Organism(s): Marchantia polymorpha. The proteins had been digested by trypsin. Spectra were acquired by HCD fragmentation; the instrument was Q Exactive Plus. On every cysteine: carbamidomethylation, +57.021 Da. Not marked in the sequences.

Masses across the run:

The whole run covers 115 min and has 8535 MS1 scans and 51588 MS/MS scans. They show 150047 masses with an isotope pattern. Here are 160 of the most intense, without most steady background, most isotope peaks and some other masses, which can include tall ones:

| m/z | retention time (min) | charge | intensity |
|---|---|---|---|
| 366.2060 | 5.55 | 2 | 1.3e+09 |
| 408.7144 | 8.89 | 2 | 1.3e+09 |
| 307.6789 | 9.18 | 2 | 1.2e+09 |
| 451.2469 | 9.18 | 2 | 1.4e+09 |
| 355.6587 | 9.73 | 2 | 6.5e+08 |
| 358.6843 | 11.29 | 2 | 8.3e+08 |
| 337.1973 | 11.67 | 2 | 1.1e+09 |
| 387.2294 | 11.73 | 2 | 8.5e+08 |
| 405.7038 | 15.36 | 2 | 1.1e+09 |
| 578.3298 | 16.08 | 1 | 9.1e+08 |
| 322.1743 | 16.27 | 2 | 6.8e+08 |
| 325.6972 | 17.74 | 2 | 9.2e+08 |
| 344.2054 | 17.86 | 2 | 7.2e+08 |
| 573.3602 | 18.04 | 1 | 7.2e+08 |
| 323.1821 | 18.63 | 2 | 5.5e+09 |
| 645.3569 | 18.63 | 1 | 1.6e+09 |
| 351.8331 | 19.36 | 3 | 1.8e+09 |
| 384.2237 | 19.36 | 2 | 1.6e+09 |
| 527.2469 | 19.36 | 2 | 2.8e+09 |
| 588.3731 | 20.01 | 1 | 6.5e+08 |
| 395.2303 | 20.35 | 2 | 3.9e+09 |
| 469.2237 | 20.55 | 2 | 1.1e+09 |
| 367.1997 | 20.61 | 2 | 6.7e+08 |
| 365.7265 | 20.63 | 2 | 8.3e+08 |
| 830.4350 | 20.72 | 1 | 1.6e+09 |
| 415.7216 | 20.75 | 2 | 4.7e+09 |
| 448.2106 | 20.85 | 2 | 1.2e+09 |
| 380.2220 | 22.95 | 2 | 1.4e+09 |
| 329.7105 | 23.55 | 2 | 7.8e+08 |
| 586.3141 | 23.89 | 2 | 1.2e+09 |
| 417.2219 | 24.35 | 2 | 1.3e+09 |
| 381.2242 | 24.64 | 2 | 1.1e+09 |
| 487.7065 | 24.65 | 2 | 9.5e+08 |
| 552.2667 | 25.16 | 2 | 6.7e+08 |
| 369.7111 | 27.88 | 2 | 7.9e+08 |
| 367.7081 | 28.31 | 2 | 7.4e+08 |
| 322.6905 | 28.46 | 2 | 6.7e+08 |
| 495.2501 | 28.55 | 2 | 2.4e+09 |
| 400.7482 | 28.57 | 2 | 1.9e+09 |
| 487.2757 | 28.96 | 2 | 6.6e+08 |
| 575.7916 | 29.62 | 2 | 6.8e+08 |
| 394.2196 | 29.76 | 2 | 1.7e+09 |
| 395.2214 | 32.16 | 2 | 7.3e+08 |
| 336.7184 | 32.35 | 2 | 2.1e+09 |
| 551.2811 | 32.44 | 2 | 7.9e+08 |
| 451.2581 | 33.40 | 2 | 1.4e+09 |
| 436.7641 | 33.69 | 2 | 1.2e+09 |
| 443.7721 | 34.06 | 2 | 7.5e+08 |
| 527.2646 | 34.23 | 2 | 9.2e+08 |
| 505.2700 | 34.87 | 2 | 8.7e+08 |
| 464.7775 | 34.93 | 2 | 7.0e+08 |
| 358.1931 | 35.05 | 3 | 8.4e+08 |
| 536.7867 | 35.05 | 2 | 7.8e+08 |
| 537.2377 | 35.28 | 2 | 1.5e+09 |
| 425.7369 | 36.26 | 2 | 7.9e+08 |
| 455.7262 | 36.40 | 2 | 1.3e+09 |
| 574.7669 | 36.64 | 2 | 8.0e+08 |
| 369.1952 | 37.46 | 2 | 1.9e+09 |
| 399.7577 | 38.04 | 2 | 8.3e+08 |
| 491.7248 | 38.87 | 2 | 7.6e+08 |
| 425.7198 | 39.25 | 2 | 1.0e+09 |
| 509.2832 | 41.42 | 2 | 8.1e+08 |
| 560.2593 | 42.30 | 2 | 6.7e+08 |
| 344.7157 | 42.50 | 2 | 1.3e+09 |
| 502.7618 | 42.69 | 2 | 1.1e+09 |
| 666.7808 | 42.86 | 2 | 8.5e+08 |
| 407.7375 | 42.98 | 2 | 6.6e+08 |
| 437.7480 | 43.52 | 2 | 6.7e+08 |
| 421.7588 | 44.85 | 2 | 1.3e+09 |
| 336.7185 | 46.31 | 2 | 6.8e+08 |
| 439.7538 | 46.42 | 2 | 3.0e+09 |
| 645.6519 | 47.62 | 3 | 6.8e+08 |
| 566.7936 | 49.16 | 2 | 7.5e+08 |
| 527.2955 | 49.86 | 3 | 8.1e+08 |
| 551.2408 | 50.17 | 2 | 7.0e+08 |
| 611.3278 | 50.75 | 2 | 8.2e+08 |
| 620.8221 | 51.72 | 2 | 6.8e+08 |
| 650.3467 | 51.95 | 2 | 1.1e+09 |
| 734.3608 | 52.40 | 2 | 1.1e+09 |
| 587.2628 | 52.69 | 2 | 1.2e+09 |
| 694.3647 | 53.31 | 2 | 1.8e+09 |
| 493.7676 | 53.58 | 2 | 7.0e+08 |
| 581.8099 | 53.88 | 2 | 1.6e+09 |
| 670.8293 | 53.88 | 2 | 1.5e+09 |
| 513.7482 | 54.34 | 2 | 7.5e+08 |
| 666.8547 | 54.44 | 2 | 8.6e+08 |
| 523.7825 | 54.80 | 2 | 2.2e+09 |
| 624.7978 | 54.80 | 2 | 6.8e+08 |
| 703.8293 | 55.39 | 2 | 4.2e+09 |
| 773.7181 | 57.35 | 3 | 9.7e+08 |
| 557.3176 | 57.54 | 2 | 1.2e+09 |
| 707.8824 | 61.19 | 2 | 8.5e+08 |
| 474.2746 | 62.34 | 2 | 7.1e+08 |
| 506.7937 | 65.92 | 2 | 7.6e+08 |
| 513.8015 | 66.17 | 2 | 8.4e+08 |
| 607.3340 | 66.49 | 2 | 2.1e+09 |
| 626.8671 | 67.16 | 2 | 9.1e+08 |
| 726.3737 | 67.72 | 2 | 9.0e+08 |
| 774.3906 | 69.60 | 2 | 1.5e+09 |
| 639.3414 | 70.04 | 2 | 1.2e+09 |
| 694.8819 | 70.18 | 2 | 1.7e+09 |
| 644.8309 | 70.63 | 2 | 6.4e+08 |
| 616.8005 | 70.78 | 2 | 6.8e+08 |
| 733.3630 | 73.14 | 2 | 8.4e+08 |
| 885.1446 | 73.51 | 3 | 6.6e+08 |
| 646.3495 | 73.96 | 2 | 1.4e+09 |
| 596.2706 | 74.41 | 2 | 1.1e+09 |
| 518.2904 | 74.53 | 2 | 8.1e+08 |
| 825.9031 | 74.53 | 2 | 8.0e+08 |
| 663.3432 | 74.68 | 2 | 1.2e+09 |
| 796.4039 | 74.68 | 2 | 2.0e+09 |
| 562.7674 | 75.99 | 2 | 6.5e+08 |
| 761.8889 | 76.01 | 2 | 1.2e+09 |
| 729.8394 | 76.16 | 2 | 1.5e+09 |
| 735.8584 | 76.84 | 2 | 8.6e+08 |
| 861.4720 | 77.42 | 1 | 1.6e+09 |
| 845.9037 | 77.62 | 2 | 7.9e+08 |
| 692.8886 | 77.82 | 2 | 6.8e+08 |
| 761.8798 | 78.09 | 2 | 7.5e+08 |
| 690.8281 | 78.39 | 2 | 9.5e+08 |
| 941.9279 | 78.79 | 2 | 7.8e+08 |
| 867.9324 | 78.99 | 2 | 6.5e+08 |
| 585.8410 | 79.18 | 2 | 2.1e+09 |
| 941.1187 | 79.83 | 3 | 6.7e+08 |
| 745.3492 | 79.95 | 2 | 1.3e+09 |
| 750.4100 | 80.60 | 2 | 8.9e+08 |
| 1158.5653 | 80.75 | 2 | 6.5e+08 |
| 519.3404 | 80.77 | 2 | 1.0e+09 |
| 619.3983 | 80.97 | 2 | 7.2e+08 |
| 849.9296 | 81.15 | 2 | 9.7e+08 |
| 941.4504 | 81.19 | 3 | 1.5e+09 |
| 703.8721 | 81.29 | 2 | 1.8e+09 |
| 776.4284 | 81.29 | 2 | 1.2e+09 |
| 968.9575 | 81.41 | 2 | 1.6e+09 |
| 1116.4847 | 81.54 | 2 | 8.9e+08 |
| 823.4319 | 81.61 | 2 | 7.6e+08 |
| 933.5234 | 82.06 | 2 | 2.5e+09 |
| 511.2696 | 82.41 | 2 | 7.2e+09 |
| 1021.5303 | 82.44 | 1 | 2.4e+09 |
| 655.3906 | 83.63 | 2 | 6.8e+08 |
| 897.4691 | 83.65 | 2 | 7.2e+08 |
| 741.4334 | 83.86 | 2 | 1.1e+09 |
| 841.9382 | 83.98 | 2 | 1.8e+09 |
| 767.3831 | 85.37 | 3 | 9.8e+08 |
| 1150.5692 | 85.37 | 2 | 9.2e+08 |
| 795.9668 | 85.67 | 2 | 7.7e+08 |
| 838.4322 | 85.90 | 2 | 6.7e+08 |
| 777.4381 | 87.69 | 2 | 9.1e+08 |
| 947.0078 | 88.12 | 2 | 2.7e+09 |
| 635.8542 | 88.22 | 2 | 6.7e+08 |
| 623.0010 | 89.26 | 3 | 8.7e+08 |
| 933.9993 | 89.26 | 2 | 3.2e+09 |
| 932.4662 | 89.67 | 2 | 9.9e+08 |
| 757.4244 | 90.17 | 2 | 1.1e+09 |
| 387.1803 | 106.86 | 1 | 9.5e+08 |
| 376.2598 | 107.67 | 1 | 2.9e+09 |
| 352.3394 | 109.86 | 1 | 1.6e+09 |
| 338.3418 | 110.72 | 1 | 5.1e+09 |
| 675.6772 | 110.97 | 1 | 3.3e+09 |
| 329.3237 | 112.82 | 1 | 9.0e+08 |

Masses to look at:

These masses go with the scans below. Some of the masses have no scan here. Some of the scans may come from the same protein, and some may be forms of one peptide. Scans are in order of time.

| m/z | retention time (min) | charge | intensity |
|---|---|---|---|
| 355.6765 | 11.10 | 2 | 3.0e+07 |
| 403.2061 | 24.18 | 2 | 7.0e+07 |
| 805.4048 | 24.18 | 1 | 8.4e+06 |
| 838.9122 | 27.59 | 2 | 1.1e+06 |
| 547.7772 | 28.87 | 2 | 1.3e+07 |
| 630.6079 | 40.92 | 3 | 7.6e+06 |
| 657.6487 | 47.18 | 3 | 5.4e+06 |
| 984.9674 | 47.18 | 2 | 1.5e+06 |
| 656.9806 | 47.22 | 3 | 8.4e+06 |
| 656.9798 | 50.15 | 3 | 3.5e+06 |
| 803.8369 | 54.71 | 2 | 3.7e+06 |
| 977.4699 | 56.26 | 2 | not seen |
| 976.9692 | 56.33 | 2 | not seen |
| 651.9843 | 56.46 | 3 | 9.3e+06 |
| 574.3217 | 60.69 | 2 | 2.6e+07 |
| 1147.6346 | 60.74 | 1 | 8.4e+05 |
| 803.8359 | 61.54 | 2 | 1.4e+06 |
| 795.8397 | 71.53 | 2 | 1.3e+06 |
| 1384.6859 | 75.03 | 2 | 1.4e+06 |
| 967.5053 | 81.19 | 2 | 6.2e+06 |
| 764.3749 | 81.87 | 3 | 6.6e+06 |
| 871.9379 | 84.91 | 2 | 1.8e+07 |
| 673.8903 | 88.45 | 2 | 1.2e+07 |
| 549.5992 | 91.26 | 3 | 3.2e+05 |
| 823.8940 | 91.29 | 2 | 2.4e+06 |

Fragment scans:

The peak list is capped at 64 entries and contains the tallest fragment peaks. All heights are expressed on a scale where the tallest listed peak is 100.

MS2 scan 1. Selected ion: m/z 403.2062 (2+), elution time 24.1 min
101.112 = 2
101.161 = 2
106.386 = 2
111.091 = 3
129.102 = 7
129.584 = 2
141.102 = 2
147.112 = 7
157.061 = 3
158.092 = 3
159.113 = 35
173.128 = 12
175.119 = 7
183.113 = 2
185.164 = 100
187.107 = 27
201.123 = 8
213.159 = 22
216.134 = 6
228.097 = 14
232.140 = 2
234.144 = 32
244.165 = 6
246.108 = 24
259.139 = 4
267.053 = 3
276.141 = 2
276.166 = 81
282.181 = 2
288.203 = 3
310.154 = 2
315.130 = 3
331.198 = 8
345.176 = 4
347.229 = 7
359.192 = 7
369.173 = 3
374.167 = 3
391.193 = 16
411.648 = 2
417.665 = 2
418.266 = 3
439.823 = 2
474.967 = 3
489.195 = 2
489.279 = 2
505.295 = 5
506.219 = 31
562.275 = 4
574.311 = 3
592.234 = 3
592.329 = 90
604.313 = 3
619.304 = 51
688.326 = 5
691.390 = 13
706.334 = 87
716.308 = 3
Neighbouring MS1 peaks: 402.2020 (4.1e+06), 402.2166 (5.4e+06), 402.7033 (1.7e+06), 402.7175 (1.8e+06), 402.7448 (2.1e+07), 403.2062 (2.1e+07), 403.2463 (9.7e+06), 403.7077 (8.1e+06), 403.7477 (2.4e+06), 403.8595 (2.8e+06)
Annotated peaks: 175.119 [y1], 276.166 [y2], 391.193 [y3], 506.219 [y4], 619.304 [y5], 310.154 [y5++], 706.334 [y6], 187.107 [b2], 158.092 [y1-NH3], 259.139 [y2-NH3], 374.167 [y3-NH3], 489.195 [y4-NH3], 688.326 [y6-H2O], 282.181 [b3-H2O], 159.113 [a2], 173.128 [internal SL-CO], 183.113 [internal SL-H2O], 201.123 [internal SL]
Best candidate: VSLDDTR 99%
Protein: Uncharacterized protein (AXG93_4343s1510, A0A176VVR0)
Apparently also in the isolation window: LVSSAISK (2+), giving 147.112 [y1], 213.159 [b2], 234.144 [y2], 347.229 [y3], 418.266 [y4], 505.295 [y5], 592.329 [y6]

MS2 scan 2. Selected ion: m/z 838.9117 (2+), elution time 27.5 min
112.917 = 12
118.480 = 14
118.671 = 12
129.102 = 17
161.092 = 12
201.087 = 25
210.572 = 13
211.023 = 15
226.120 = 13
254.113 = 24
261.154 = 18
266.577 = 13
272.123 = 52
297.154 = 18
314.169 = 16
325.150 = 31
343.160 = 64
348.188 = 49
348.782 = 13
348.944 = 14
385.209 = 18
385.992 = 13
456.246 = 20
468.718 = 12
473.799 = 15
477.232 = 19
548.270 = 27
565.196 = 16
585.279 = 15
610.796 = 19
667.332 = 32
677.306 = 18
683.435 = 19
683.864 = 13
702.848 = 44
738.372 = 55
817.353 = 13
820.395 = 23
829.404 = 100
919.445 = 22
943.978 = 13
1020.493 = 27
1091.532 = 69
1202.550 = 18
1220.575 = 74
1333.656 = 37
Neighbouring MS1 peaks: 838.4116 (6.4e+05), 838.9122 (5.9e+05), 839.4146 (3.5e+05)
Annotated peaks: 261.154 [y3], 348.188 [y4], 477.232 [y5], 548.270 [y6], 677.306 [y7], 919.445 [y9], 1020.493 [y10], 1091.532 [y11], 1220.575 [y12], 610.796 [y12++], 1333.656 [y13], 667.332 [y13++], 702.848 [y14++], 738.372 [y15++], 201.087 [b2], 272.123 [b3], 343.160 [b4], 456.246 [b5], 585.279 [b6], 129.102 [y1-H2O], 1202.550 [y12-H2O], 254.113 [b3-H2O], 325.150 [b4-H2O], 829.404 [precursor-H2O++], 314.169 [internal ALE], 385.209 [internal AALE]
Best candidate: EAAALEATNKEAESGGK via the M+1 peak 99%
Protein: DRBM domain-containing protein (AXG93_3756s1210, A0A176VI63)

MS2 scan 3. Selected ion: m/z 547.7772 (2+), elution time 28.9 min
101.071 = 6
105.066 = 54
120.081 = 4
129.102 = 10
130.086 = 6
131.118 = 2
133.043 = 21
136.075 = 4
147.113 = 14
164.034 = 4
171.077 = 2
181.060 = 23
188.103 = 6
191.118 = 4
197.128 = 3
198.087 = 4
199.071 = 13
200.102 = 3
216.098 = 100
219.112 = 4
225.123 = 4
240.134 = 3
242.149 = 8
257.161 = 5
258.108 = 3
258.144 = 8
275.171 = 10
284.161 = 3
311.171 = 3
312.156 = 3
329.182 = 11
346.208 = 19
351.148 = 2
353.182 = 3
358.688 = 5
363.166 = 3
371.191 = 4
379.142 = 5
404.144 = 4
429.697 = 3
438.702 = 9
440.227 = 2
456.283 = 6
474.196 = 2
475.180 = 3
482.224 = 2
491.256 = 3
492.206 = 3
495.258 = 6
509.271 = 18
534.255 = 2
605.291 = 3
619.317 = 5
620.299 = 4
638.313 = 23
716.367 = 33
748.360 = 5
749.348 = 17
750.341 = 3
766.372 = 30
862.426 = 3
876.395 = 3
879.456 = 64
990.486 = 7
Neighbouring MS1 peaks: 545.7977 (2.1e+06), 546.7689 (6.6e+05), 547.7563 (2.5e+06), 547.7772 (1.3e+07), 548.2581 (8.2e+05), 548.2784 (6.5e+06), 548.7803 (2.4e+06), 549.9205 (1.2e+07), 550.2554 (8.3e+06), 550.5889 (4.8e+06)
Annotated peaks: 147.113 [y1], 275.171 [y2], 346.208 [y3], 509.271 [y4], 638.313 [y5], 766.372 [y6], 879.456 [y7], 440.227 [y7++], 216.098 [b2], 329.182 [b3], 749.348 [b6], 129.102 [y1-H2O], 130.086 [y1-NH3], 257.161 [y2-H2O], 258.144 [y2-NH3], 620.299 [y5-H2O], 748.360 [y6-H2O], 862.426 [y7-NH3], 990.486 [y8-NH3], 495.258 [y8-H2O++], 198.087 [b2-H2O], 199.071 [b2-NH3], 311.171 [b3-H2O], 312.156 [b3-NH3], 188.103 [a2], 200.102 [internal AQ], 242.149 [internal QL], 258.108 [internal QE], 353.182 [internal LQE-H2O], 363.166 [internal YAQ], 371.191 [internal LQE], 492.206 [internal QEYA], 534.255 [internal LQEY], 101.071 [immonium Q], 136.075 [immonium Y]
Best candidate: SQLQEYAQK 99%
Protein: DRBM domain-containing protein (AXG93_3756s1210, A0A176VI63)

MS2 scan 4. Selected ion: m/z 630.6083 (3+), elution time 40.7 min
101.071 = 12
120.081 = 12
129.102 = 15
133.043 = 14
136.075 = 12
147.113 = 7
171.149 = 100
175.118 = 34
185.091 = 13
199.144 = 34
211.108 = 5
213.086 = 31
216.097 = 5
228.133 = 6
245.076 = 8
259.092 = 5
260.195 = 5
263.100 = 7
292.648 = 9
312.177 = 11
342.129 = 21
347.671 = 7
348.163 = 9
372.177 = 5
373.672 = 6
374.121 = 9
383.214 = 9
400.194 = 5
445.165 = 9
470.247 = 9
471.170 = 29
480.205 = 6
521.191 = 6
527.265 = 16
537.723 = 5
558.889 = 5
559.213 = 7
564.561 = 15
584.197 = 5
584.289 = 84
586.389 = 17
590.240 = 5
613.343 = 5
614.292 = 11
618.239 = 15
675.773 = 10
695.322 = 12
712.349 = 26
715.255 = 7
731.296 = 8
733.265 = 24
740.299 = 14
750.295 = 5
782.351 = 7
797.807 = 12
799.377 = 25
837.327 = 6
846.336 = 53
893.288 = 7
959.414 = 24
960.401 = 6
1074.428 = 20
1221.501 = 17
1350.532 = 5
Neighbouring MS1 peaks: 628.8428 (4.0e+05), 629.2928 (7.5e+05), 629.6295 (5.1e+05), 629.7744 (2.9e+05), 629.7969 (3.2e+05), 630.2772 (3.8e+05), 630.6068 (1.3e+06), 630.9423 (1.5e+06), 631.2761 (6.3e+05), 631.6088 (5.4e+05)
Annotated peaks: 175.118 [y1], 312.177 [y2], 383.214 [y3], 470.247 [y4], 527.265 [y5], 584.289 [y6], 292.648 [y6++], 712.349 [y7], 799.377 [y8], 400.194 [y8++], 959.414 [y9], 480.205 [y9++], 1074.428 [y10], 537.723 [y10++], 1221.501 [y11], 1350.532 [y12], 675.773 [y12++], 740.299 [y13++], 797.807 [y14++], 846.336 [y15++], 564.561 [y15+++], 199.144 [b2], 695.322 [y7-NH3], 347.671 [y7-H2O++], 348.163 [y7-NH3++], 782.351 [y8-NH3], 731.296 [y13-H2O++], 837.327 [y15-H2O++], 171.149 [a2], 185.091 [internal PD-CO], 213.086 [internal PD], 216.097 [internal SQ], 245.076 [internal DE], 259.092 [internal EE], 263.100 [internal FD], 342.129 [internal PDE], 374.121 [internal DEE], 471.170 [internal PDEE], 618.239 [internal PDEEF], 733.265 [internal PDEEFD], 101.071 [immonium Q], 120.081 [immonium F], 133.043 [immonium C(cam)]
Best candidate: VVPDEEFDCSQGGSAHR 99%
Protein: Uncharacterized protein (AXG93_4343s1510, A0A176VVR0)

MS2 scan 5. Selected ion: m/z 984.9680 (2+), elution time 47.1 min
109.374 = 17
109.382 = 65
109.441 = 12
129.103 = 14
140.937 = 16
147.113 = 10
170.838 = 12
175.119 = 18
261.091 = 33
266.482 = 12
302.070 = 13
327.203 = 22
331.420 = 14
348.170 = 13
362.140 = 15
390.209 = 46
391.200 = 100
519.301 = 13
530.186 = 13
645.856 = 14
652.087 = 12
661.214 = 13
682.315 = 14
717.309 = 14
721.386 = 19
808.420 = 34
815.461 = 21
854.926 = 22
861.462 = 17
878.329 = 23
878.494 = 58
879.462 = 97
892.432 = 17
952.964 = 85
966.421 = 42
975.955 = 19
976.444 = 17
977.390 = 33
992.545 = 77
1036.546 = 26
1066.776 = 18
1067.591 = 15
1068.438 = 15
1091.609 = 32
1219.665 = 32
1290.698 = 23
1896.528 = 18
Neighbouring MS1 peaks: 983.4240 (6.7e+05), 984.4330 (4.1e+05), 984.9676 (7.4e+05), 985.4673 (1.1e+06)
Annotated peaks: 147.113 [y1], 391.200 [y3], 519.301 [y4], 721.386 [y6], 808.420 [y7], 879.462 [y8], 992.545 [y9], 1091.609 [y10], 1219.665 [y11], 1290.698 [y12], 645.856 [y12++], 854.926 [y16++], 261.091 [b2], 362.140 [b3], 878.329 [b8], 977.390 [b9], 129.103 [y1-H2O], 327.203 [y3-CH4SO], 815.461 [y8-CH4SO], 861.462 [y8-H2O], 661.214 [b6-H2O], 952.964 [precursor-CH4SO++], 975.955 [precursor-H2O++], 976.444 [precursor-NH3++]
Best candidate: METDDSAQVIASTTKPM[+15.9949]K 99%
Protein: DRBM domain-containing protein (AXG93_3756s1210, A0A176VI63)

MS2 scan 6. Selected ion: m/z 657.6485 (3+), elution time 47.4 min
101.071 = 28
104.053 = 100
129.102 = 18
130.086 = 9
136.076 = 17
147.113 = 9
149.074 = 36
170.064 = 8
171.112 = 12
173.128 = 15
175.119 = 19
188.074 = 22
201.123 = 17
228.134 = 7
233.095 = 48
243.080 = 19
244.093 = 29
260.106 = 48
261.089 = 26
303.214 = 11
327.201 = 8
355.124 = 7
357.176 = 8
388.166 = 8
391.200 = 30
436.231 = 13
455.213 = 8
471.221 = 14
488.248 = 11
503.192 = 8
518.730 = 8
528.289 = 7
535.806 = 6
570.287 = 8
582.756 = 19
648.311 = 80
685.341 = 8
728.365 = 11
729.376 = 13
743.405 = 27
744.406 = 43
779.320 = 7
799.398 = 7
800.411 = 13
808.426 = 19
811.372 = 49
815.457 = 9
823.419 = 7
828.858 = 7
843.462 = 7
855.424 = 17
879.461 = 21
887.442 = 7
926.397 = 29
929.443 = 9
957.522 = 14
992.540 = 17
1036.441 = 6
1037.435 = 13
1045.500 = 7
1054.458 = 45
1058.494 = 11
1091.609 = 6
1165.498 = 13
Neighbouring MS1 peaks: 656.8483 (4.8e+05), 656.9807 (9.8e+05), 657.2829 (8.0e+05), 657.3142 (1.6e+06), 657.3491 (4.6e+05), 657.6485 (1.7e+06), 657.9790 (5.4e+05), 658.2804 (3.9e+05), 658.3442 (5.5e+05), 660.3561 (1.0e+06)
Annotated peaks: 147.113 [y1], 391.200 [y3], 808.426 [y7], 879.461 [y8], 992.540 [y9], 1091.609 [y10], 570.287 [y16+++], 261.089 [b2], 129.102 [y1-H2O], 130.086 [y1-NH3], 327.201 [y3-CH4SO], 815.457 [y8-CH4SO], 243.080 [b2-H2O], 233.095 [a2], 101.071 [immonium Q], 104.053 [immonium M]
Best candidate: METDDSAQVIASTTKPM[+15.9949]K via the M+2 peak 85%
Protein: DRBM domain-containing protein (AXG93_3756s1210, A0A176VI63)

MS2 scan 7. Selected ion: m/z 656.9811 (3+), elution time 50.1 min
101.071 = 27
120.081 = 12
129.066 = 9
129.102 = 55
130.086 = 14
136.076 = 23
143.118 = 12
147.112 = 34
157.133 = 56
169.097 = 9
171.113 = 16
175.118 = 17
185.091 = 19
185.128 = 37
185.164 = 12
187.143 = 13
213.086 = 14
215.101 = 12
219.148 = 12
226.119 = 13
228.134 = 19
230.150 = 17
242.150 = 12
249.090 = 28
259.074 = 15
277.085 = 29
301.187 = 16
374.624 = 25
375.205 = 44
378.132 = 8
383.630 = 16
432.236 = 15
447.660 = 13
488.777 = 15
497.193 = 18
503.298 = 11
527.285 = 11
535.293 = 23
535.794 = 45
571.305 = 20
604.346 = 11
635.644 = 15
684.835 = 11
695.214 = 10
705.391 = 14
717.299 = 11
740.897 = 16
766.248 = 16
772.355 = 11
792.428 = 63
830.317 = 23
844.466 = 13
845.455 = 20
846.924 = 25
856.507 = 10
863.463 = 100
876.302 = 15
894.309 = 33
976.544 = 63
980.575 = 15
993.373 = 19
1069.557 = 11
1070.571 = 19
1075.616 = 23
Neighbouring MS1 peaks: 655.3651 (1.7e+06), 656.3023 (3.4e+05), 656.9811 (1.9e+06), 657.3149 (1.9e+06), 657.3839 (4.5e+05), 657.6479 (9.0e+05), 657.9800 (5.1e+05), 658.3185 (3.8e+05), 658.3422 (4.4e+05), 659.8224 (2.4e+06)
Annotated peaks: 147.112 [y1], 375.205 [y3], 503.298 [y4], 604.346 [y5], 705.391 [y6], 792.428 [y7], 863.463 [y8], 432.236 [y8++], 976.544 [y9], 488.777 [y9++], 1075.616 [y10], 846.924 [y16++], 277.085 [b2], 378.132 [b3], 695.214 [b6], 766.248 [b7], 894.309 [b8], 993.373 [b9], 129.102 [y1-H2O], 130.086 [y1-NH3], 845.455 [y8-H2O], 213.086 [b2-CH4SO], 259.074 [b2-H2O], 830.317 [b8-CH4SO], 876.302 [b8-H2O], 249.090 [a2], 635.644 [precursor-CH4SO+++], 157.133 [internal IA-CO], 185.128 [internal IA], 228.134 [internal QV], 230.150 [internal TK], 101.071 [immonium Q]
Best candidate: M[+15.9949]ETDDSAQVIASTTKPMK 99%
Protein: DRBM domain-containing protein (AXG93_3756s1210, A0A176VI63)

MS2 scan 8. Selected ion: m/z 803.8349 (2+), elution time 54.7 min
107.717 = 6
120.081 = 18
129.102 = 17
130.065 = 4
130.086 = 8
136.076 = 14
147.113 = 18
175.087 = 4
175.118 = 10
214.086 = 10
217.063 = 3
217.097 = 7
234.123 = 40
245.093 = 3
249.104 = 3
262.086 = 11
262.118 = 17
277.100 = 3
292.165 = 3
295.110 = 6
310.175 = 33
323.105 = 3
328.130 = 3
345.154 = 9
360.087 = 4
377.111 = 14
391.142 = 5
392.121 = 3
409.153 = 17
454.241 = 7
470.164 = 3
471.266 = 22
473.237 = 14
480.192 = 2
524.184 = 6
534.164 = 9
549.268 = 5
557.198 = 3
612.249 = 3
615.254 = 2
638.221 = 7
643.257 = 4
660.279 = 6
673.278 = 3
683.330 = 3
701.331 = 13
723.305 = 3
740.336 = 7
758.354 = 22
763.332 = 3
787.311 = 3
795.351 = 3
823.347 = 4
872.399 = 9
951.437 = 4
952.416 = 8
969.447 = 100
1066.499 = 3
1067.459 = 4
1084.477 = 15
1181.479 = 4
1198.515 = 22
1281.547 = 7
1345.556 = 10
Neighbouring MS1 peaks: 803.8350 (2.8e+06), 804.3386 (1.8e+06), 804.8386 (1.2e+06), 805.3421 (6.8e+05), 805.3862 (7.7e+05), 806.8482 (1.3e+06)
Annotated peaks: 147.113 [y1], 310.175 [y2], 473.237 [y3], 701.331 [y5], 758.354 [y6], 872.399 [y7], 969.447 [y8], 1084.477 [y9], 1198.515 [y10], 1345.556 [y11], 673.278 [y11++], 262.118 [b2], 409.153 [b3], 638.221 [b5], 129.102 [y1-H2O], 130.086 [y1-NH3], 292.165 [y2-H2O], 952.416 [y8-NH3], 1067.459 [y9-NH3], 1181.479 [y10-NH3], 1281.547 [y11-CH4SO], 245.093 [b2-NH3], 345.154 [b3-CH4SO], 391.142 [b3-H2O], 234.123 [a2], 262.086 [internal M[+15.9949]N], 295.110 [internal FM[+15.9949]], 377.111 [internal M[+15.9949]ND], 660.279 [internal PNGPMY], 120.081 [immonium F], 136.076 [immonium Y]
Best candidate: NFM[+15.9949]NDPNGPMYYK 99%
Protein: Uncharacterized protein (AXG93_4343s1510, A0A176VVR0)

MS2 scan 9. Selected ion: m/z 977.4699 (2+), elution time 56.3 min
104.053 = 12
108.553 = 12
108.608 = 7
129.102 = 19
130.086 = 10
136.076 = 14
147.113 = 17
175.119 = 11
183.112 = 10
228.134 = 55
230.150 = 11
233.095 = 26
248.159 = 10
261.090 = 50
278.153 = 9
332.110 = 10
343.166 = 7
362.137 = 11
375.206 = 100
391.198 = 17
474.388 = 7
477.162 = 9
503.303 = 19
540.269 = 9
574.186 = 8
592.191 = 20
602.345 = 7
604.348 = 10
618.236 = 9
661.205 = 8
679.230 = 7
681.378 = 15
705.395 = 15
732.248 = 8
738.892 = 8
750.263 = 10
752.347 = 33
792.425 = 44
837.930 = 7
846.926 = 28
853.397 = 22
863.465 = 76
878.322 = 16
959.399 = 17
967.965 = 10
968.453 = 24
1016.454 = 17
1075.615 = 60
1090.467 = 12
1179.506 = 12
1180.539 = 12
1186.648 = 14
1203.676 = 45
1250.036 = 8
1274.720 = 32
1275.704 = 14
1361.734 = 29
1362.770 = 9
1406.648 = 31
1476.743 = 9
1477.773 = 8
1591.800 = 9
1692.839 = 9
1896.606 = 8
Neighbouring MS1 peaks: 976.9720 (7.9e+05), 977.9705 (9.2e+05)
Annotated peaks: 147.113 [y1], 278.153 [y2], 375.206 [y3], 503.303 [y4], 604.348 [y5], 705.395 [y6], 792.425 [y7], 863.465 [y8], 1075.615 [y10], 1203.676 [y11], 602.345 [y11++], 1274.720 [y12], 1361.734 [y13], 681.378 [y13++], 738.892 [y14++], 1591.800 [y15], 1692.839 [y16], 846.926 [y16++], 261.090 [b2], 362.137 [b3], 477.162 [b4], 592.191 [b5], 679.230 [b6], 750.263 [b7], 878.322 [b8], 1090.467 [b10], 129.102 [y1-H2O], 130.086 [y1-NH3], 1186.648 [y11-NH3], 837.930 [y16-H2O++], 574.186 [b5-H2O], 661.205 [b6-H2O], 732.248 [b7-H2O], 233.095 [a2], 967.965 [precursor-H2O++], 968.453 [precursor-NH3++], 228.134 [internal QV], 230.150 [internal TK], 332.110 [internal TDD], 104.053 [immonium M]
Best candidate: METDDSAQVIASTTKPMK via the M+1 peak 99%
Protein: DRBM domain-containing protein (AXG93_3756s1210, A0A176VI63)

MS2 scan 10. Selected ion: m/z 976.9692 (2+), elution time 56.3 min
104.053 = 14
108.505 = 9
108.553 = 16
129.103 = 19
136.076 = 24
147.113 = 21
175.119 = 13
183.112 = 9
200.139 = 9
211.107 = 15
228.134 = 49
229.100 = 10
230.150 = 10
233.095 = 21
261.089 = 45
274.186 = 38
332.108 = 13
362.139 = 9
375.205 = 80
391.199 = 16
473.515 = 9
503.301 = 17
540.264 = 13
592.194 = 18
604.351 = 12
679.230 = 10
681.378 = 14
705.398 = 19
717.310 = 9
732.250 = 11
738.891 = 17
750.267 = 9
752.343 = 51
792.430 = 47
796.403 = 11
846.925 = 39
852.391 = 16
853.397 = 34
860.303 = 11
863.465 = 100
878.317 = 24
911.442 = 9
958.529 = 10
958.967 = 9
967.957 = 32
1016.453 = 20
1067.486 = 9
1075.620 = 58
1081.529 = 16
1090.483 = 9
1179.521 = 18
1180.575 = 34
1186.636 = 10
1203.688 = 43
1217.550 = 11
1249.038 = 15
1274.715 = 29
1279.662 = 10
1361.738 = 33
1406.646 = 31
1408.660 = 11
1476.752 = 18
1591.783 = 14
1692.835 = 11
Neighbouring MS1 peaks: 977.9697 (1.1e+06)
Relative to scan 5, this peptide measures about 16.00 Da lighter. The peaks in common include scan 5's b2, b3, b8 and y1. Moved by the same mass: that scan's y3 to 375.205, y4 to 503.301, y6 to 705.398, y7 to 792.430, y8 to 863.465.
Annotated peaks: 147.113 [y1], 375.205 [y3], 503.301 [y4], 604.351 [y5], 705.398 [y6], 792.430 [y7], 863.465 [y8], 1075.620 [y10], 1203.688 [y11], 1274.715 [y12], 1361.738 [y13], 681.378 [y13++], 1476.752 [y14], 738.891 [y14++], 1591.783 [y15], 796.403 [y15++], 1692.835 [y16], 846.925 [y16++], 911.442 [y17++], 261.089 [b2], 362.139 [b3], 592.194 [b5], 679.230 [b6], 750.267 [b7], 878.317 [b8], 1090.483 [b10], 129.103 [y1-H2O], 958.529 [y9-H2O], 1186.636 [y11-NH3], 732.250 [b7-H2O], 860.303 [b8-H2O], 233.095 [a2], 967.957 [precursor-H2O++], 200.139 [internal QV-CO], 228.134 [internal QV], 229.100 [internal PM], 230.150 [internal TK], 332.108 [internal TDD], 104.053 [immonium M]
Best candidate: METDDSAQVIASTTKPMK 99%
Protein: DRBM domain-containing protein (AXG93_3756s1210, A0A176VI63)

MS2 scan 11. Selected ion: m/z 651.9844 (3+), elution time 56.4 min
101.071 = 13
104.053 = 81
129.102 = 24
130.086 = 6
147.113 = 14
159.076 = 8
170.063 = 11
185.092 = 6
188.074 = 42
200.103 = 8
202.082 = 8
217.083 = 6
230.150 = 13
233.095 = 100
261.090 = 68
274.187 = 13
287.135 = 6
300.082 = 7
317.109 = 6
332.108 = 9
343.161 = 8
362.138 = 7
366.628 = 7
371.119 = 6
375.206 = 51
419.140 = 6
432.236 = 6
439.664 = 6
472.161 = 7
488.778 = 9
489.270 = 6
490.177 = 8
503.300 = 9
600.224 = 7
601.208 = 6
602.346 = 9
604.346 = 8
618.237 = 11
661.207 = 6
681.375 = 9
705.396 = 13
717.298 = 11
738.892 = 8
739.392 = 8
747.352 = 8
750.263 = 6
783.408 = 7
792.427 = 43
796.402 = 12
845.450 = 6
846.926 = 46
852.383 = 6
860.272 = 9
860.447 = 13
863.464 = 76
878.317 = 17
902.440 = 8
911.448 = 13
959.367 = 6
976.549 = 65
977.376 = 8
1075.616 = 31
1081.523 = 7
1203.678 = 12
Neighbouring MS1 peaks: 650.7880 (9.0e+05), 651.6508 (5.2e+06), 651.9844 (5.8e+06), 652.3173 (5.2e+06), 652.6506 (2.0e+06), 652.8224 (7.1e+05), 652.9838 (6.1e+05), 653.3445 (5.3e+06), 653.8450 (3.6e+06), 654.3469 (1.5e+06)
Annotated peaks: 147.113 [y1], 375.206 [y3], 503.300 [y4], 604.346 [y5], 705.396 [y6], 792.427 [y7], 863.464 [y8], 432.236 [y8++], 976.549 [y9], 488.778 [y9++], 1075.616 [y10], 1203.678 [y11], 602.346 [y11++], 681.375 [y13++], 738.892 [y14++], 796.402 [y15++], 846.926 [y16++], 911.448 [y17++], 261.090 [b2], 362.138 [b3], 750.263 [b7], 878.317 [b8], 129.102 [y1-H2O], 130.086 [y1-NH3], 845.450 [y8-H2O], 902.440 [y17-H2O++], 661.207 [b6-H2O], 959.367 [b9-H2O], 233.095 [a2], 159.076 [internal SA], 200.103 [internal AQ], 217.083 [internal TD], 230.150 [internal TK], 287.135 [internal SAQ], 332.108 [internal TDD], 419.140 [internal TDDS], 101.071 [immonium Q], 104.053 [immonium M], 739.392 [y14++ iso1]
Best candidate: METDDSAQVIASTTKPMK via the M+1 peak 99%
Protein: DRBM domain-containing protein (AXG93_3756s1210, A0A176VI63)

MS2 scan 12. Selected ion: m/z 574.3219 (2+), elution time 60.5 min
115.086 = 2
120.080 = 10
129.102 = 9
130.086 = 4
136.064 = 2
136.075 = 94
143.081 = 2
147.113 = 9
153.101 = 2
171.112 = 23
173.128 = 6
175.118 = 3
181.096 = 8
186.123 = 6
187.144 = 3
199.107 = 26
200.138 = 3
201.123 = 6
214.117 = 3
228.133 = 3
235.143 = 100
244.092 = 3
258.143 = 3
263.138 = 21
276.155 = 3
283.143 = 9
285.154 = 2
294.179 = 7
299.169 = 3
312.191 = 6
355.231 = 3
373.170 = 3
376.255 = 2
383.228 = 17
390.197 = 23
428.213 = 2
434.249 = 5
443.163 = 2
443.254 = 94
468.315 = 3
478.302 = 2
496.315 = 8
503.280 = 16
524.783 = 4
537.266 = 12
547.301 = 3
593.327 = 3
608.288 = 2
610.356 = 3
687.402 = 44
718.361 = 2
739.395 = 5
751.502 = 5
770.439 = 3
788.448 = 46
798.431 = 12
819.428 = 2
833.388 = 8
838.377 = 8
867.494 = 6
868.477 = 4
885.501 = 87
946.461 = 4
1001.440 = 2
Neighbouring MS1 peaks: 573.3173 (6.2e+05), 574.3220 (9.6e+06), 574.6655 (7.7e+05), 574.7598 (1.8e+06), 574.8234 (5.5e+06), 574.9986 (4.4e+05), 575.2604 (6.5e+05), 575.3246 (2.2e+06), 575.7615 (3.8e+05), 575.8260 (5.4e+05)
Annotated peaks: 147.113 [y1], 276.155 [y2], 390.197 [y3], 503.280 [y4], 687.402 [y6], 788.448 [y7], 885.501 [y8], 443.254 [y8++], 524.783 [y9++], 263.138 [b2], 129.102 [y1-H2O], 130.086 [y1-NH3], 258.143 [y2-H2O], 373.170 [y3-NH3], 770.439 [y7-H2O], 867.494 [y8-H2O], 868.477 [y8-NH3], 434.249 [y8-H2O++], 235.143 [a2], 171.112 [internal PT-CO], 181.096 [internal PT-H2O], 199.107 [internal PT], 200.138 [internal IN-CO], 228.133 [internal IN], 244.092 [internal NE], 294.179 [internal PTL-H2O], 299.169 [internal AIN], 312.191 [internal PTL], 383.228 [internal PTLA], 428.213 [internal AINE], 496.315 [internal PTLAI], 610.356 [internal PTLAIN], 136.075 [immonium Y]
Best candidate: VYPTLAINEK 99%
Protein: Uncharacterized protein (AXG93_4343s1510, A0A176VVR0)

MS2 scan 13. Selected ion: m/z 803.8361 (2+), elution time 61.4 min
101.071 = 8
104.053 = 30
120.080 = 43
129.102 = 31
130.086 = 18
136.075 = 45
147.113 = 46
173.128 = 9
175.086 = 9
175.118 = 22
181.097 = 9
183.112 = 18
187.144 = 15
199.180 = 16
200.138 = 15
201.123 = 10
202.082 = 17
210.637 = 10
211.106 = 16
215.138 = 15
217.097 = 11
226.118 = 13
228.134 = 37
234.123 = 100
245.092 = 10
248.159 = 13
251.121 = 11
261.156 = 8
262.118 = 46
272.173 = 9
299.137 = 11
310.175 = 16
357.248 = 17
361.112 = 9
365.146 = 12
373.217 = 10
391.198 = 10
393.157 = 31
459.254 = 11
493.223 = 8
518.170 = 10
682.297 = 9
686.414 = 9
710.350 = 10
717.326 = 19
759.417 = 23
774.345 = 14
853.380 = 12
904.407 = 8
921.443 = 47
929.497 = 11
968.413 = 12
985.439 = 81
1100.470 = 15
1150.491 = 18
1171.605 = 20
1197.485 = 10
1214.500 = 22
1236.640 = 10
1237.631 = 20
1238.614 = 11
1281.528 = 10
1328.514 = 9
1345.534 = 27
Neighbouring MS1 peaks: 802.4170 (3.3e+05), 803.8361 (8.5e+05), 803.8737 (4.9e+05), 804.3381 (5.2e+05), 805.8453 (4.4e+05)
The same precursor as scan 8, but 7 min later. A modification may sit on another residue here, which would move the fragments between the two sites. Recurring here: scan 8's b2, y1, y2 and y11.
Annotated peaks: 147.113 [y1], 310.175 [y2], 717.326 [y5], 774.345 [y6], 985.439 [y8], 493.223 [y8++], 1100.470 [y9], 1214.500 [y10], 1345.534 [y11], 262.118 [b2], 393.157 [b3], 129.102 [y1-H2O], 130.086 [y1-NH3], 710.350 [y6-CH4SO], 921.443 [y8-CH4SO], 968.413 [y8-NH3], 1197.485 [y10-NH3], 1328.514 [y11-NH3], 245.092 [b2-NH3], 234.123 [a2], 104.053 [immonium M], 120.080 [immonium F], 136.075 [immonium Y]
Best candidate: NFMNDPNGPM[+15.9949]YYK 99%
Protein: Uncharacterized protein (AXG93_4343s1510, A0A176VVR0)

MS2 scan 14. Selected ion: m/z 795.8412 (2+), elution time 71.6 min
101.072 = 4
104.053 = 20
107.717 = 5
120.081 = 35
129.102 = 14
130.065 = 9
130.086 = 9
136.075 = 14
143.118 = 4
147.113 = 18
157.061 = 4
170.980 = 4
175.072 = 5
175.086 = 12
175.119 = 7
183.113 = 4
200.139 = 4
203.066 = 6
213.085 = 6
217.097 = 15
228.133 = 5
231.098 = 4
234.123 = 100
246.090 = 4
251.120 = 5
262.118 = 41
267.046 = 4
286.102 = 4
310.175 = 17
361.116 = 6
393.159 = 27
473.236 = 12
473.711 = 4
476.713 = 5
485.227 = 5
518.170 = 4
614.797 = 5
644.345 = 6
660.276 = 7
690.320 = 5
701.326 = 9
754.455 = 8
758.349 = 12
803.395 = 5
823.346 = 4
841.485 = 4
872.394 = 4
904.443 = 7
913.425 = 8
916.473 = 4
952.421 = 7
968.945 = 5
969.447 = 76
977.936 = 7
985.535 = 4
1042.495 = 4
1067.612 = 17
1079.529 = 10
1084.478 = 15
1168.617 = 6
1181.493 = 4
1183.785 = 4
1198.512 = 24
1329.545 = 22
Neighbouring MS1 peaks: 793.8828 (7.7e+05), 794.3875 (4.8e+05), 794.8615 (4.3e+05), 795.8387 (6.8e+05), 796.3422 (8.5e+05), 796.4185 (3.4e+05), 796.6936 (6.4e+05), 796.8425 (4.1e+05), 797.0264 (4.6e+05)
Against scan 8, this peptide measures about 15.99 Da lighter. The peaks in common include scan 8's y2, y3, y5, y6, y7, y8, y9 and y10. Shifted by that mass: that scan's b3 to 393.159, y11 to 1329.545.
Annotated peaks: 147.113 [y1], 310.175 [y2], 473.236 [y3], 701.326 [y5], 758.349 [y6], 872.394 [y7], 969.447 [y8], 485.227 [y8++], 1084.478 [y9], 1198.512 [y10], 1329.545 [y11], 262.118 [b2], 393.159 [b3], 129.102 [y1-H2O], 130.086 [y1-NH3], 952.421 [y8-NH3], 476.713 [y8-NH3++], 1181.493 [y10-NH3], 234.123 [a2], 213.085 [internal DP], 246.090 [internal MN], 361.116 [internal MND], 660.276 [internal PNGPMY], 104.053 [immonium M], 120.081 [immonium F], 136.075 [immonium Y]
Best candidate: NFMNDPNGPMYYK 99%
Protein: Uncharacterized protein (AXG93_4343s1510, A0A176VVR0)

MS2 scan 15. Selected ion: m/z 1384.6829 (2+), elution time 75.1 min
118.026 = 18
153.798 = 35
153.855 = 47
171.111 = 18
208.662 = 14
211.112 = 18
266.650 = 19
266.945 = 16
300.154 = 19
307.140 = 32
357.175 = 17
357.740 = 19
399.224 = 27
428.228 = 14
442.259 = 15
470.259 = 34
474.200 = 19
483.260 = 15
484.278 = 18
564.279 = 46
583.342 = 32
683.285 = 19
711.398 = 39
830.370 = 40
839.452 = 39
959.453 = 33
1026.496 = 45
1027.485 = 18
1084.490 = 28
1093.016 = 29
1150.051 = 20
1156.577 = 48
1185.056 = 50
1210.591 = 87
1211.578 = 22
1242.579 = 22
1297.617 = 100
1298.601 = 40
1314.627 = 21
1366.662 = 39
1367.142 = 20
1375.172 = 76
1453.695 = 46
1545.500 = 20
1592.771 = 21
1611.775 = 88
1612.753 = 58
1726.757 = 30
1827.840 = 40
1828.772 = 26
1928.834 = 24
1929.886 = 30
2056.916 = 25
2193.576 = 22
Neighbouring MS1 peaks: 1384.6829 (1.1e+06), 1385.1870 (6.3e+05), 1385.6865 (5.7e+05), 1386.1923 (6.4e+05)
Annotated peaks: 307.140 [y2], 564.279 [y5], 830.370 [y7], 1026.496 [y9], 1210.591 [y11], 1297.617 [y12], 1453.695 [y14], 1611.775 [y16], 1827.840 [y18], 2056.916 [y20], 1093.016 [y21++], 1185.056 [y23++], 1242.579 [y24++], 171.111 [b2], 399.224 [b4], 470.259 [b5], 583.342 [b6], 711.398 [b7], 839.452 [b8], 1156.577 [b11], 1314.627 [b13], 1084.490 [y21-NH3++], 1375.172 [precursor-H2O++], 300.154 [internal ALD]
Best candidate: VALDALQQTTDGTGVSPSPVHESGLCK via the M+1 peak 99%
Protein: DRBM domain-containing protein (AXG93_3756s1210, A0A176VI63)

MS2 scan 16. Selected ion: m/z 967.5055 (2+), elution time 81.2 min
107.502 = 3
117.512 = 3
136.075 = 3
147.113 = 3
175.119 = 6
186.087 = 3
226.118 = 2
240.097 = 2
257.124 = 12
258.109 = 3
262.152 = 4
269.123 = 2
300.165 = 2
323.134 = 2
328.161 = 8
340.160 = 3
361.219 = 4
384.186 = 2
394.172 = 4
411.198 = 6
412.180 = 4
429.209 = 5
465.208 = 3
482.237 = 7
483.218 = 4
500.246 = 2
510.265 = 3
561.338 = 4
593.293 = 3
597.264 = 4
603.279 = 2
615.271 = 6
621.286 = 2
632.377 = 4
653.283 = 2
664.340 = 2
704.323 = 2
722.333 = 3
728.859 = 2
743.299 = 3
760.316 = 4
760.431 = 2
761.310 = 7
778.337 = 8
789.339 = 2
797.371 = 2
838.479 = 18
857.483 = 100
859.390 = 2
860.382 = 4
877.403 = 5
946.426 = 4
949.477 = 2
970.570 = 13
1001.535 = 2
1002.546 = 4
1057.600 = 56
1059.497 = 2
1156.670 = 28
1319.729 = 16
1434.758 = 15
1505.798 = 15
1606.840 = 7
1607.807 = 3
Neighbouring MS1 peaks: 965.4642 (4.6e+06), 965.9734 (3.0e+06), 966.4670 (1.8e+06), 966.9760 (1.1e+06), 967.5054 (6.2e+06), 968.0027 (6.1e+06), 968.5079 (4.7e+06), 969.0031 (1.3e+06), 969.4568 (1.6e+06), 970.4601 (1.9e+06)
Annotated peaks: 175.119 [y1], 262.152 [y2], 361.219 [y3], 561.338 [y5], 632.377 [y6], 760.431 [y8], 857.483 [y9], 970.570 [y10], 1057.600 [y11], 1156.670 [y12], 1319.729 [y13], 1434.758 [y14], 1505.798 [y15], 1606.840 [y16], 257.124 [b3], 328.161 [b4], 429.209 [b5], 500.246 [b6], 615.271 [b7], 778.337 [b8], 877.403 [b9], 240.097 [b3-NH3], 411.198 [b5-H2O], 412.180 [b5-NH3], 482.237 [b6-H2O], 483.218 [b6-NH3], 597.264 [b7-H2O], 761.310 [b8-NH3], 859.390 [b9-H2O], 860.382 [b9-NH3], 946.426 [b10-H2O], 300.165 [a4], 186.087 [internal AN], 226.118 [internal PGA], 384.186 [internal PGAAS], 136.075 [immonium Y]
Best candidate: AANATADYVSLPGAASIVSR 99%
Protein: Uncharacterized protein (AXG93_4343s1510, A0A176VVR0)

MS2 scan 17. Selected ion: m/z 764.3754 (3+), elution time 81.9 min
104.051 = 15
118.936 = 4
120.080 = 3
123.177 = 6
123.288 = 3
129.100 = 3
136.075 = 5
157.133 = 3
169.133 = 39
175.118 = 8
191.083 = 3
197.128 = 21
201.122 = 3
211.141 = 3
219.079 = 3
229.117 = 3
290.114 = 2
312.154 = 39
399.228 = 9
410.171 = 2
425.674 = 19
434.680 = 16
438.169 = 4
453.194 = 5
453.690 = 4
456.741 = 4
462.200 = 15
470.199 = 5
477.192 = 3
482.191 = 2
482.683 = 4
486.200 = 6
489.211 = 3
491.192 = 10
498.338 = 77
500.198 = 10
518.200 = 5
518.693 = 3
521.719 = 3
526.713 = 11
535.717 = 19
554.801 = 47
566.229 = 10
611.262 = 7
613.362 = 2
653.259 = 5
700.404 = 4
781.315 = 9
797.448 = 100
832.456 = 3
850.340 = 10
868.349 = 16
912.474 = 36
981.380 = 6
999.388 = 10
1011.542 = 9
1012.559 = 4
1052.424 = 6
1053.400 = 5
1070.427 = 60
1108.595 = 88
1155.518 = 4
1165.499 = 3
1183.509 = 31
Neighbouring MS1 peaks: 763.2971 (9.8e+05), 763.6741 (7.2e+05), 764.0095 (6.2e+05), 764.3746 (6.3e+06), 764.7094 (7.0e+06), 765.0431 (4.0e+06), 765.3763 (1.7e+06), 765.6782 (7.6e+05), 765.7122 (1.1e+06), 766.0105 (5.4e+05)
Annotated peaks: 175.118 [y1], 498.338 [y4], 613.362 [y5], 797.448 [y7], 399.228 [y7++], 912.474 [y8], 456.741 [y8++], 1011.542 [y9], 1108.595 [y10], 554.801 [y10++], 438.169 [b4], 566.229 [b5], 653.259 [b6], 781.315 [b7], 868.349 [b8], 434.680 [b8++], 999.388 [b9], 500.198 [b9++], 1070.427 [b10], 535.717 [b10++], 1183.509 [b11], 850.340 [b8-H2O], 425.674 [b8-H2O++], 981.380 [b9-H2O], 491.192 [b9-H2O++], 1052.424 [b10-H2O], 1053.400 [b10-NH3], 526.713 [b10-H2O++], 1165.499 [b11-H2O], 1155.518 [a11], 169.133 [internal PV-CO], 191.083 [internal SM-CO], 197.128 [internal PV], 211.141 [internal IP], 219.079 [internal SM], 290.114 [internal SMA], 312.154 [internal PVD], 611.262 [internal PVDPSD], 104.051 [immonium M]
Best candidate: N[+0.9840]GQHQSQSMAIPVDPSDPLLR 95%
Protein: Uncharacterized protein (AXG93_4343s1510, A0A176VVR0)

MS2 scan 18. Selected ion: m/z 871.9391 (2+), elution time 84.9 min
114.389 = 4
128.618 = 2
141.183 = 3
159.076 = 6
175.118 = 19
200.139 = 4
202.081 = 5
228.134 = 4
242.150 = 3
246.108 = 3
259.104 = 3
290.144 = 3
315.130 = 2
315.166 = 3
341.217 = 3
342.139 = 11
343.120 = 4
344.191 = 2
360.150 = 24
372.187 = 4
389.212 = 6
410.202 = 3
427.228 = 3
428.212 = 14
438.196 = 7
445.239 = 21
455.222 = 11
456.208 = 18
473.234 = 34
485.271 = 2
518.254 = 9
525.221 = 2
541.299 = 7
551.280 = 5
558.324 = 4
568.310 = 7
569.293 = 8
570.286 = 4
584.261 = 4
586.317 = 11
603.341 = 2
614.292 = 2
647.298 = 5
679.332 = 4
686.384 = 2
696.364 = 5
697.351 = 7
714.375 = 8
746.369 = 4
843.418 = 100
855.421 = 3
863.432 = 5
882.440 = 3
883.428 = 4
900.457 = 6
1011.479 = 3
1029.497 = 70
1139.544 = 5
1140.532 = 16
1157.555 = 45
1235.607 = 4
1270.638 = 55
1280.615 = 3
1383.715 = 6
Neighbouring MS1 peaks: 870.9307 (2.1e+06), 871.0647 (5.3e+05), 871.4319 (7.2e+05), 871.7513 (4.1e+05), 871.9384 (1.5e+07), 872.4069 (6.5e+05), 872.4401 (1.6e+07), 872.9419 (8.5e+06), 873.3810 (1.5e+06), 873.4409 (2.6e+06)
Annotated peaks: 175.118 [y1], 290.144 [y2], 389.212 [y3], 518.254 [y4], 647.298 [y5], 746.369 [y6], 843.418 [y7], 1029.497 [y8], 1157.555 [y9], 1270.638 [y10], 1383.715 [y11], 159.076 [b2], 246.108 [b3], 360.150 [b4], 473.234 [b5], 586.317 [b6], 714.375 [b7], 900.457 [b8], 372.187 [y3-NH3], 1011.479 [y8-H2O], 1139.544 [y9-H2O], 1140.532 [y9-NH3], 342.139 [b4-H2O], 343.120 [b4-NH3], 455.222 [b5-H2O], 456.208 [b5-NH3], 568.310 [b6-H2O], 569.293 [b6-NH3], 696.364 [b7-H2O], 697.351 [b7-NH3], 882.440 [b8-H2O], 883.428 [b8-NH3], 445.239 [a5], 558.324 [a6], 686.384 [a7], 200.139 [internal NI-CO], 202.081 [internal SN], 228.134 [internal NI], 242.150 [internal LQ], 259.104 [internal GSN], 315.166 [internal SNI], 341.217 [internal NIL]
Best candidate: TGSNILQWPVEEVDR 99%
Protein: Uncharacterized protein (AXG93_4343s1510, A0A176VVR0)

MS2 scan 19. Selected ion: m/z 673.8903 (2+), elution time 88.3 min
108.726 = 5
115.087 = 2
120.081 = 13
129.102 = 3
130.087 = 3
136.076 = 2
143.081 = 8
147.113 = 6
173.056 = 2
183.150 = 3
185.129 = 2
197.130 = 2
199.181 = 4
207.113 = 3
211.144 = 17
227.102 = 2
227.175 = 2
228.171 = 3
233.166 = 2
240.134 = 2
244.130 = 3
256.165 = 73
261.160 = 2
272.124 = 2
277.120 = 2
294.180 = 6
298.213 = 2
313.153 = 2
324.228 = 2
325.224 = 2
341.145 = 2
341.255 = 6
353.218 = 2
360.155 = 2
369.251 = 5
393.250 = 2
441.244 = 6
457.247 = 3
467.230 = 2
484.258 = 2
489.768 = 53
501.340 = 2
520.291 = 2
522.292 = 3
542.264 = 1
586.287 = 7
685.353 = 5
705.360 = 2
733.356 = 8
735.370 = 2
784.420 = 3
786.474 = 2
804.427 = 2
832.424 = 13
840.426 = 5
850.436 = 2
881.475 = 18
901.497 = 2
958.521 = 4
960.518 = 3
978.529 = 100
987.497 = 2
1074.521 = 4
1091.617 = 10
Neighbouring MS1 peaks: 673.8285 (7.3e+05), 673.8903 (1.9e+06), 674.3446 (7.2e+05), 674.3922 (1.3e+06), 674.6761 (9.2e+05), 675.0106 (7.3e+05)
Annotated peaks: 147.113 [y1], 393.250 [y3], 522.292 [y4], 685.353 [y5], 784.420 [y6], 881.475 [y7], 441.244 [y7++], 978.529 [y8], 489.768 [y8++], 1091.617 [y9], 143.081 [b2], 256.165 [b3], 369.251 [b4], 129.102 [y1-H2O], 130.087 [y1-NH3], 960.518 [y8-H2O], 115.087 [a2], 228.171 [a3], 341.255 [a4], 183.150 [internal LP-CO], 185.129 [internal AI], 197.130 [internal PV], 199.181 [internal IL-CO], 211.144 [internal LP], 227.175 [internal IL], 277.120 [internal EF], 294.180 [internal PPV], 298.213 [internal AIL], 324.228 [internal ILP], 457.247 [internal PPVY], 586.287 [internal PPVYE], 733.356 [internal PPVYEF], 735.370 [internal PVYEFV], 120.081 [immonium F], 136.076 [immonium Y]
Best candidate: AAILPPVYEFVK 99%
Protein: DRBM domain-containing protein (AXG93_3756s1210, A0A176VI63)

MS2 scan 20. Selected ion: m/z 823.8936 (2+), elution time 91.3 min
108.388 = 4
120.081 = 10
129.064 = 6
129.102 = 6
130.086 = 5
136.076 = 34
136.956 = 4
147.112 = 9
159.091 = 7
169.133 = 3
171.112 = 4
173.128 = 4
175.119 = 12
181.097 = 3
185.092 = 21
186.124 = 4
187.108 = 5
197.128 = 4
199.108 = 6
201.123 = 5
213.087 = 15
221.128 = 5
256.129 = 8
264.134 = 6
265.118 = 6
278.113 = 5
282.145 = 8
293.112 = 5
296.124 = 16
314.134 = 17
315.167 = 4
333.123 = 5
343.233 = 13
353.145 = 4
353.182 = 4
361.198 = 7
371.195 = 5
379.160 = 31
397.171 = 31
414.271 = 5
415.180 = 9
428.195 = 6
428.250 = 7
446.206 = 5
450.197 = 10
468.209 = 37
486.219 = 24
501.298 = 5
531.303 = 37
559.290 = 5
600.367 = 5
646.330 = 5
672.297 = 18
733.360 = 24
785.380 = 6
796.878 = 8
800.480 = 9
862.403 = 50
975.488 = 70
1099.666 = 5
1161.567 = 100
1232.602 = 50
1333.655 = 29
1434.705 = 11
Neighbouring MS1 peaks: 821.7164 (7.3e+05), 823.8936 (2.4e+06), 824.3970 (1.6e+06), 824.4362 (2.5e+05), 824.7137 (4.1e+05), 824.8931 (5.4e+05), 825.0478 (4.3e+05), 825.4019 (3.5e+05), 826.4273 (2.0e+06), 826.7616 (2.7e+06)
Annotated peaks: 175.119 [y1], 361.198 [y2], 531.303 [y4], 646.330 [y5], 733.360 [y6], 862.403 [y7], 975.488 [y8], 1161.567 [y9], 1232.602 [y10], 1333.655 [y11], 1434.705 [y12], 213.087 [b2], 314.134 [b3], 415.180 [b4], 486.219 [b5], 672.297 [b6], 785.380 [b7], 296.124 [b3-H2O], 397.171 [b4-H2O], 468.209 [b5-H2O], 185.092 [a2], 171.112 [internal GL], 181.097 [internal PT-H2O], 199.108 [internal PT], 371.195 [internal PTTA], 159.091 [immonium W]
Best candidate: DPTTAWLESDGLWR 99%
Protein: Uncharacterized protein (AXG93_4343s1510, A0A176VVR0)

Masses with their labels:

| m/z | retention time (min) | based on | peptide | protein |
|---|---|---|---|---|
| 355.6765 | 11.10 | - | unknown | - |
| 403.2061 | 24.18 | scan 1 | VSLDDTR | Uncharacterized protein (A0A176VVR0) |
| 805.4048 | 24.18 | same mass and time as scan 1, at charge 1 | VSLDDTR | Uncharacterized protein (A0A176VVR0) |
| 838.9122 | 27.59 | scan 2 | EAAALEATNKEAESGGK via the M+1 peak | DRBM domain-containing protein (A0A176VI63) |
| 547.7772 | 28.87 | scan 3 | SQLQEYAQK | DRBM domain-containing protein (A0A176VI63) |
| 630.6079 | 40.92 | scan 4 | VVPDEEFDCSQGGSAHR | Uncharacterized protein (A0A176VVR0) |
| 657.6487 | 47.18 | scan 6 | METDDSAQVIASTTKPM[+15.9949]K via the M+2 peak | DRBM domain-containing protein (A0A176VI63) |
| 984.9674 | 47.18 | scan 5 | METDDSAQVIASTTKPM[+15.9949]K | DRBM domain-containing protein (A0A176VI63) |
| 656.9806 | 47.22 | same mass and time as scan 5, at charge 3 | METDDSAQVIASTTKPM[+15.9949]K | DRBM domain-containing protein (A0A176VI63) |
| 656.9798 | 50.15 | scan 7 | M[+15.9949]ETDDSAQVIASTTKPMK | DRBM domain-containing protein (A0A176VI63) |
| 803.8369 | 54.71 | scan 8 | NFM[+15.9949]NDPNGPMYYK | Uncharacterized protein (A0A176VVR0) |
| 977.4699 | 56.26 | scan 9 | METDDSAQVIASTTKPMK via the M+1 peak | DRBM domain-containing protein (A0A176VI63) |
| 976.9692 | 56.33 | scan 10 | METDDSAQVIASTTKPMK | DRBM domain-containing protein (A0A176VI63) |
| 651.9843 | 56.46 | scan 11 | METDDSAQVIASTTKPMK via the M+1 peak | DRBM domain-containing protein (A0A176VI63) |
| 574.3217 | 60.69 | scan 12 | VYPTLAINEK | Uncharacterized protein (A0A176VVR0) |
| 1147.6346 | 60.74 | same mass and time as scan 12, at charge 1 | VYPTLAINEK | Uncharacterized protein (A0A176VVR0) |
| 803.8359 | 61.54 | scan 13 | NFMNDPNGPM[+15.9949]YYK | Uncharacterized protein (A0A176VVR0) |
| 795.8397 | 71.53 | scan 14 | NFMNDPNGPMYYK | Uncharacterized protein (A0A176VVR0) |
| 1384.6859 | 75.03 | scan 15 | VALDALQQTTDGTGVSPSPVHESGLCK via the M+1 peak | DRBM domain-containing protein (A0A176VI63) |
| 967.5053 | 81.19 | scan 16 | AANATADYVSLPGAASIVSR | Uncharacterized protein (A0A176VVR0) |
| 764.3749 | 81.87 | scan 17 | N[+0.9840]GQHQSQSMAIPVDPSDPLLR | Uncharacterized protein (A0A176VVR0) |
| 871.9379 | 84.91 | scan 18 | TGSNILQWPVEEVDR | Uncharacterized protein (A0A176VVR0) |
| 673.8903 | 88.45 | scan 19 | AAILPPVYEFVK | DRBM domain-containing protein (A0A176VI63) |
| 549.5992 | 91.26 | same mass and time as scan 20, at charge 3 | DPTTAWLESDGLWR | Uncharacterized protein (A0A176VVR0) |
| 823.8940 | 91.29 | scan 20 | DPTTAWLESDGLWR | Uncharacterized protein (A0A176VVR0) |

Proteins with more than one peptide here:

- Scans 1, 4, 8, 12, 13, 14, 16, 17, 18 and 20: 8 peptides of Uncharacterized protein (AXG93_4343s1510, A0A176VVR0). These scans cover residues 31-50, 140-152, 224-244, 268-281, 371-377, 459-473, 519-535 and 630-639 of its 670 residues.
- Scans 2, 3, 5, 6, 7, 9, 10, 11, 15 and 19: 5 peptides of DRBM domain-containing protein (AXG93_3756s1210, A0A176VI63). These scans cover residues 50-70, 109-135, 278-295 and 308-324 of its 353 residues.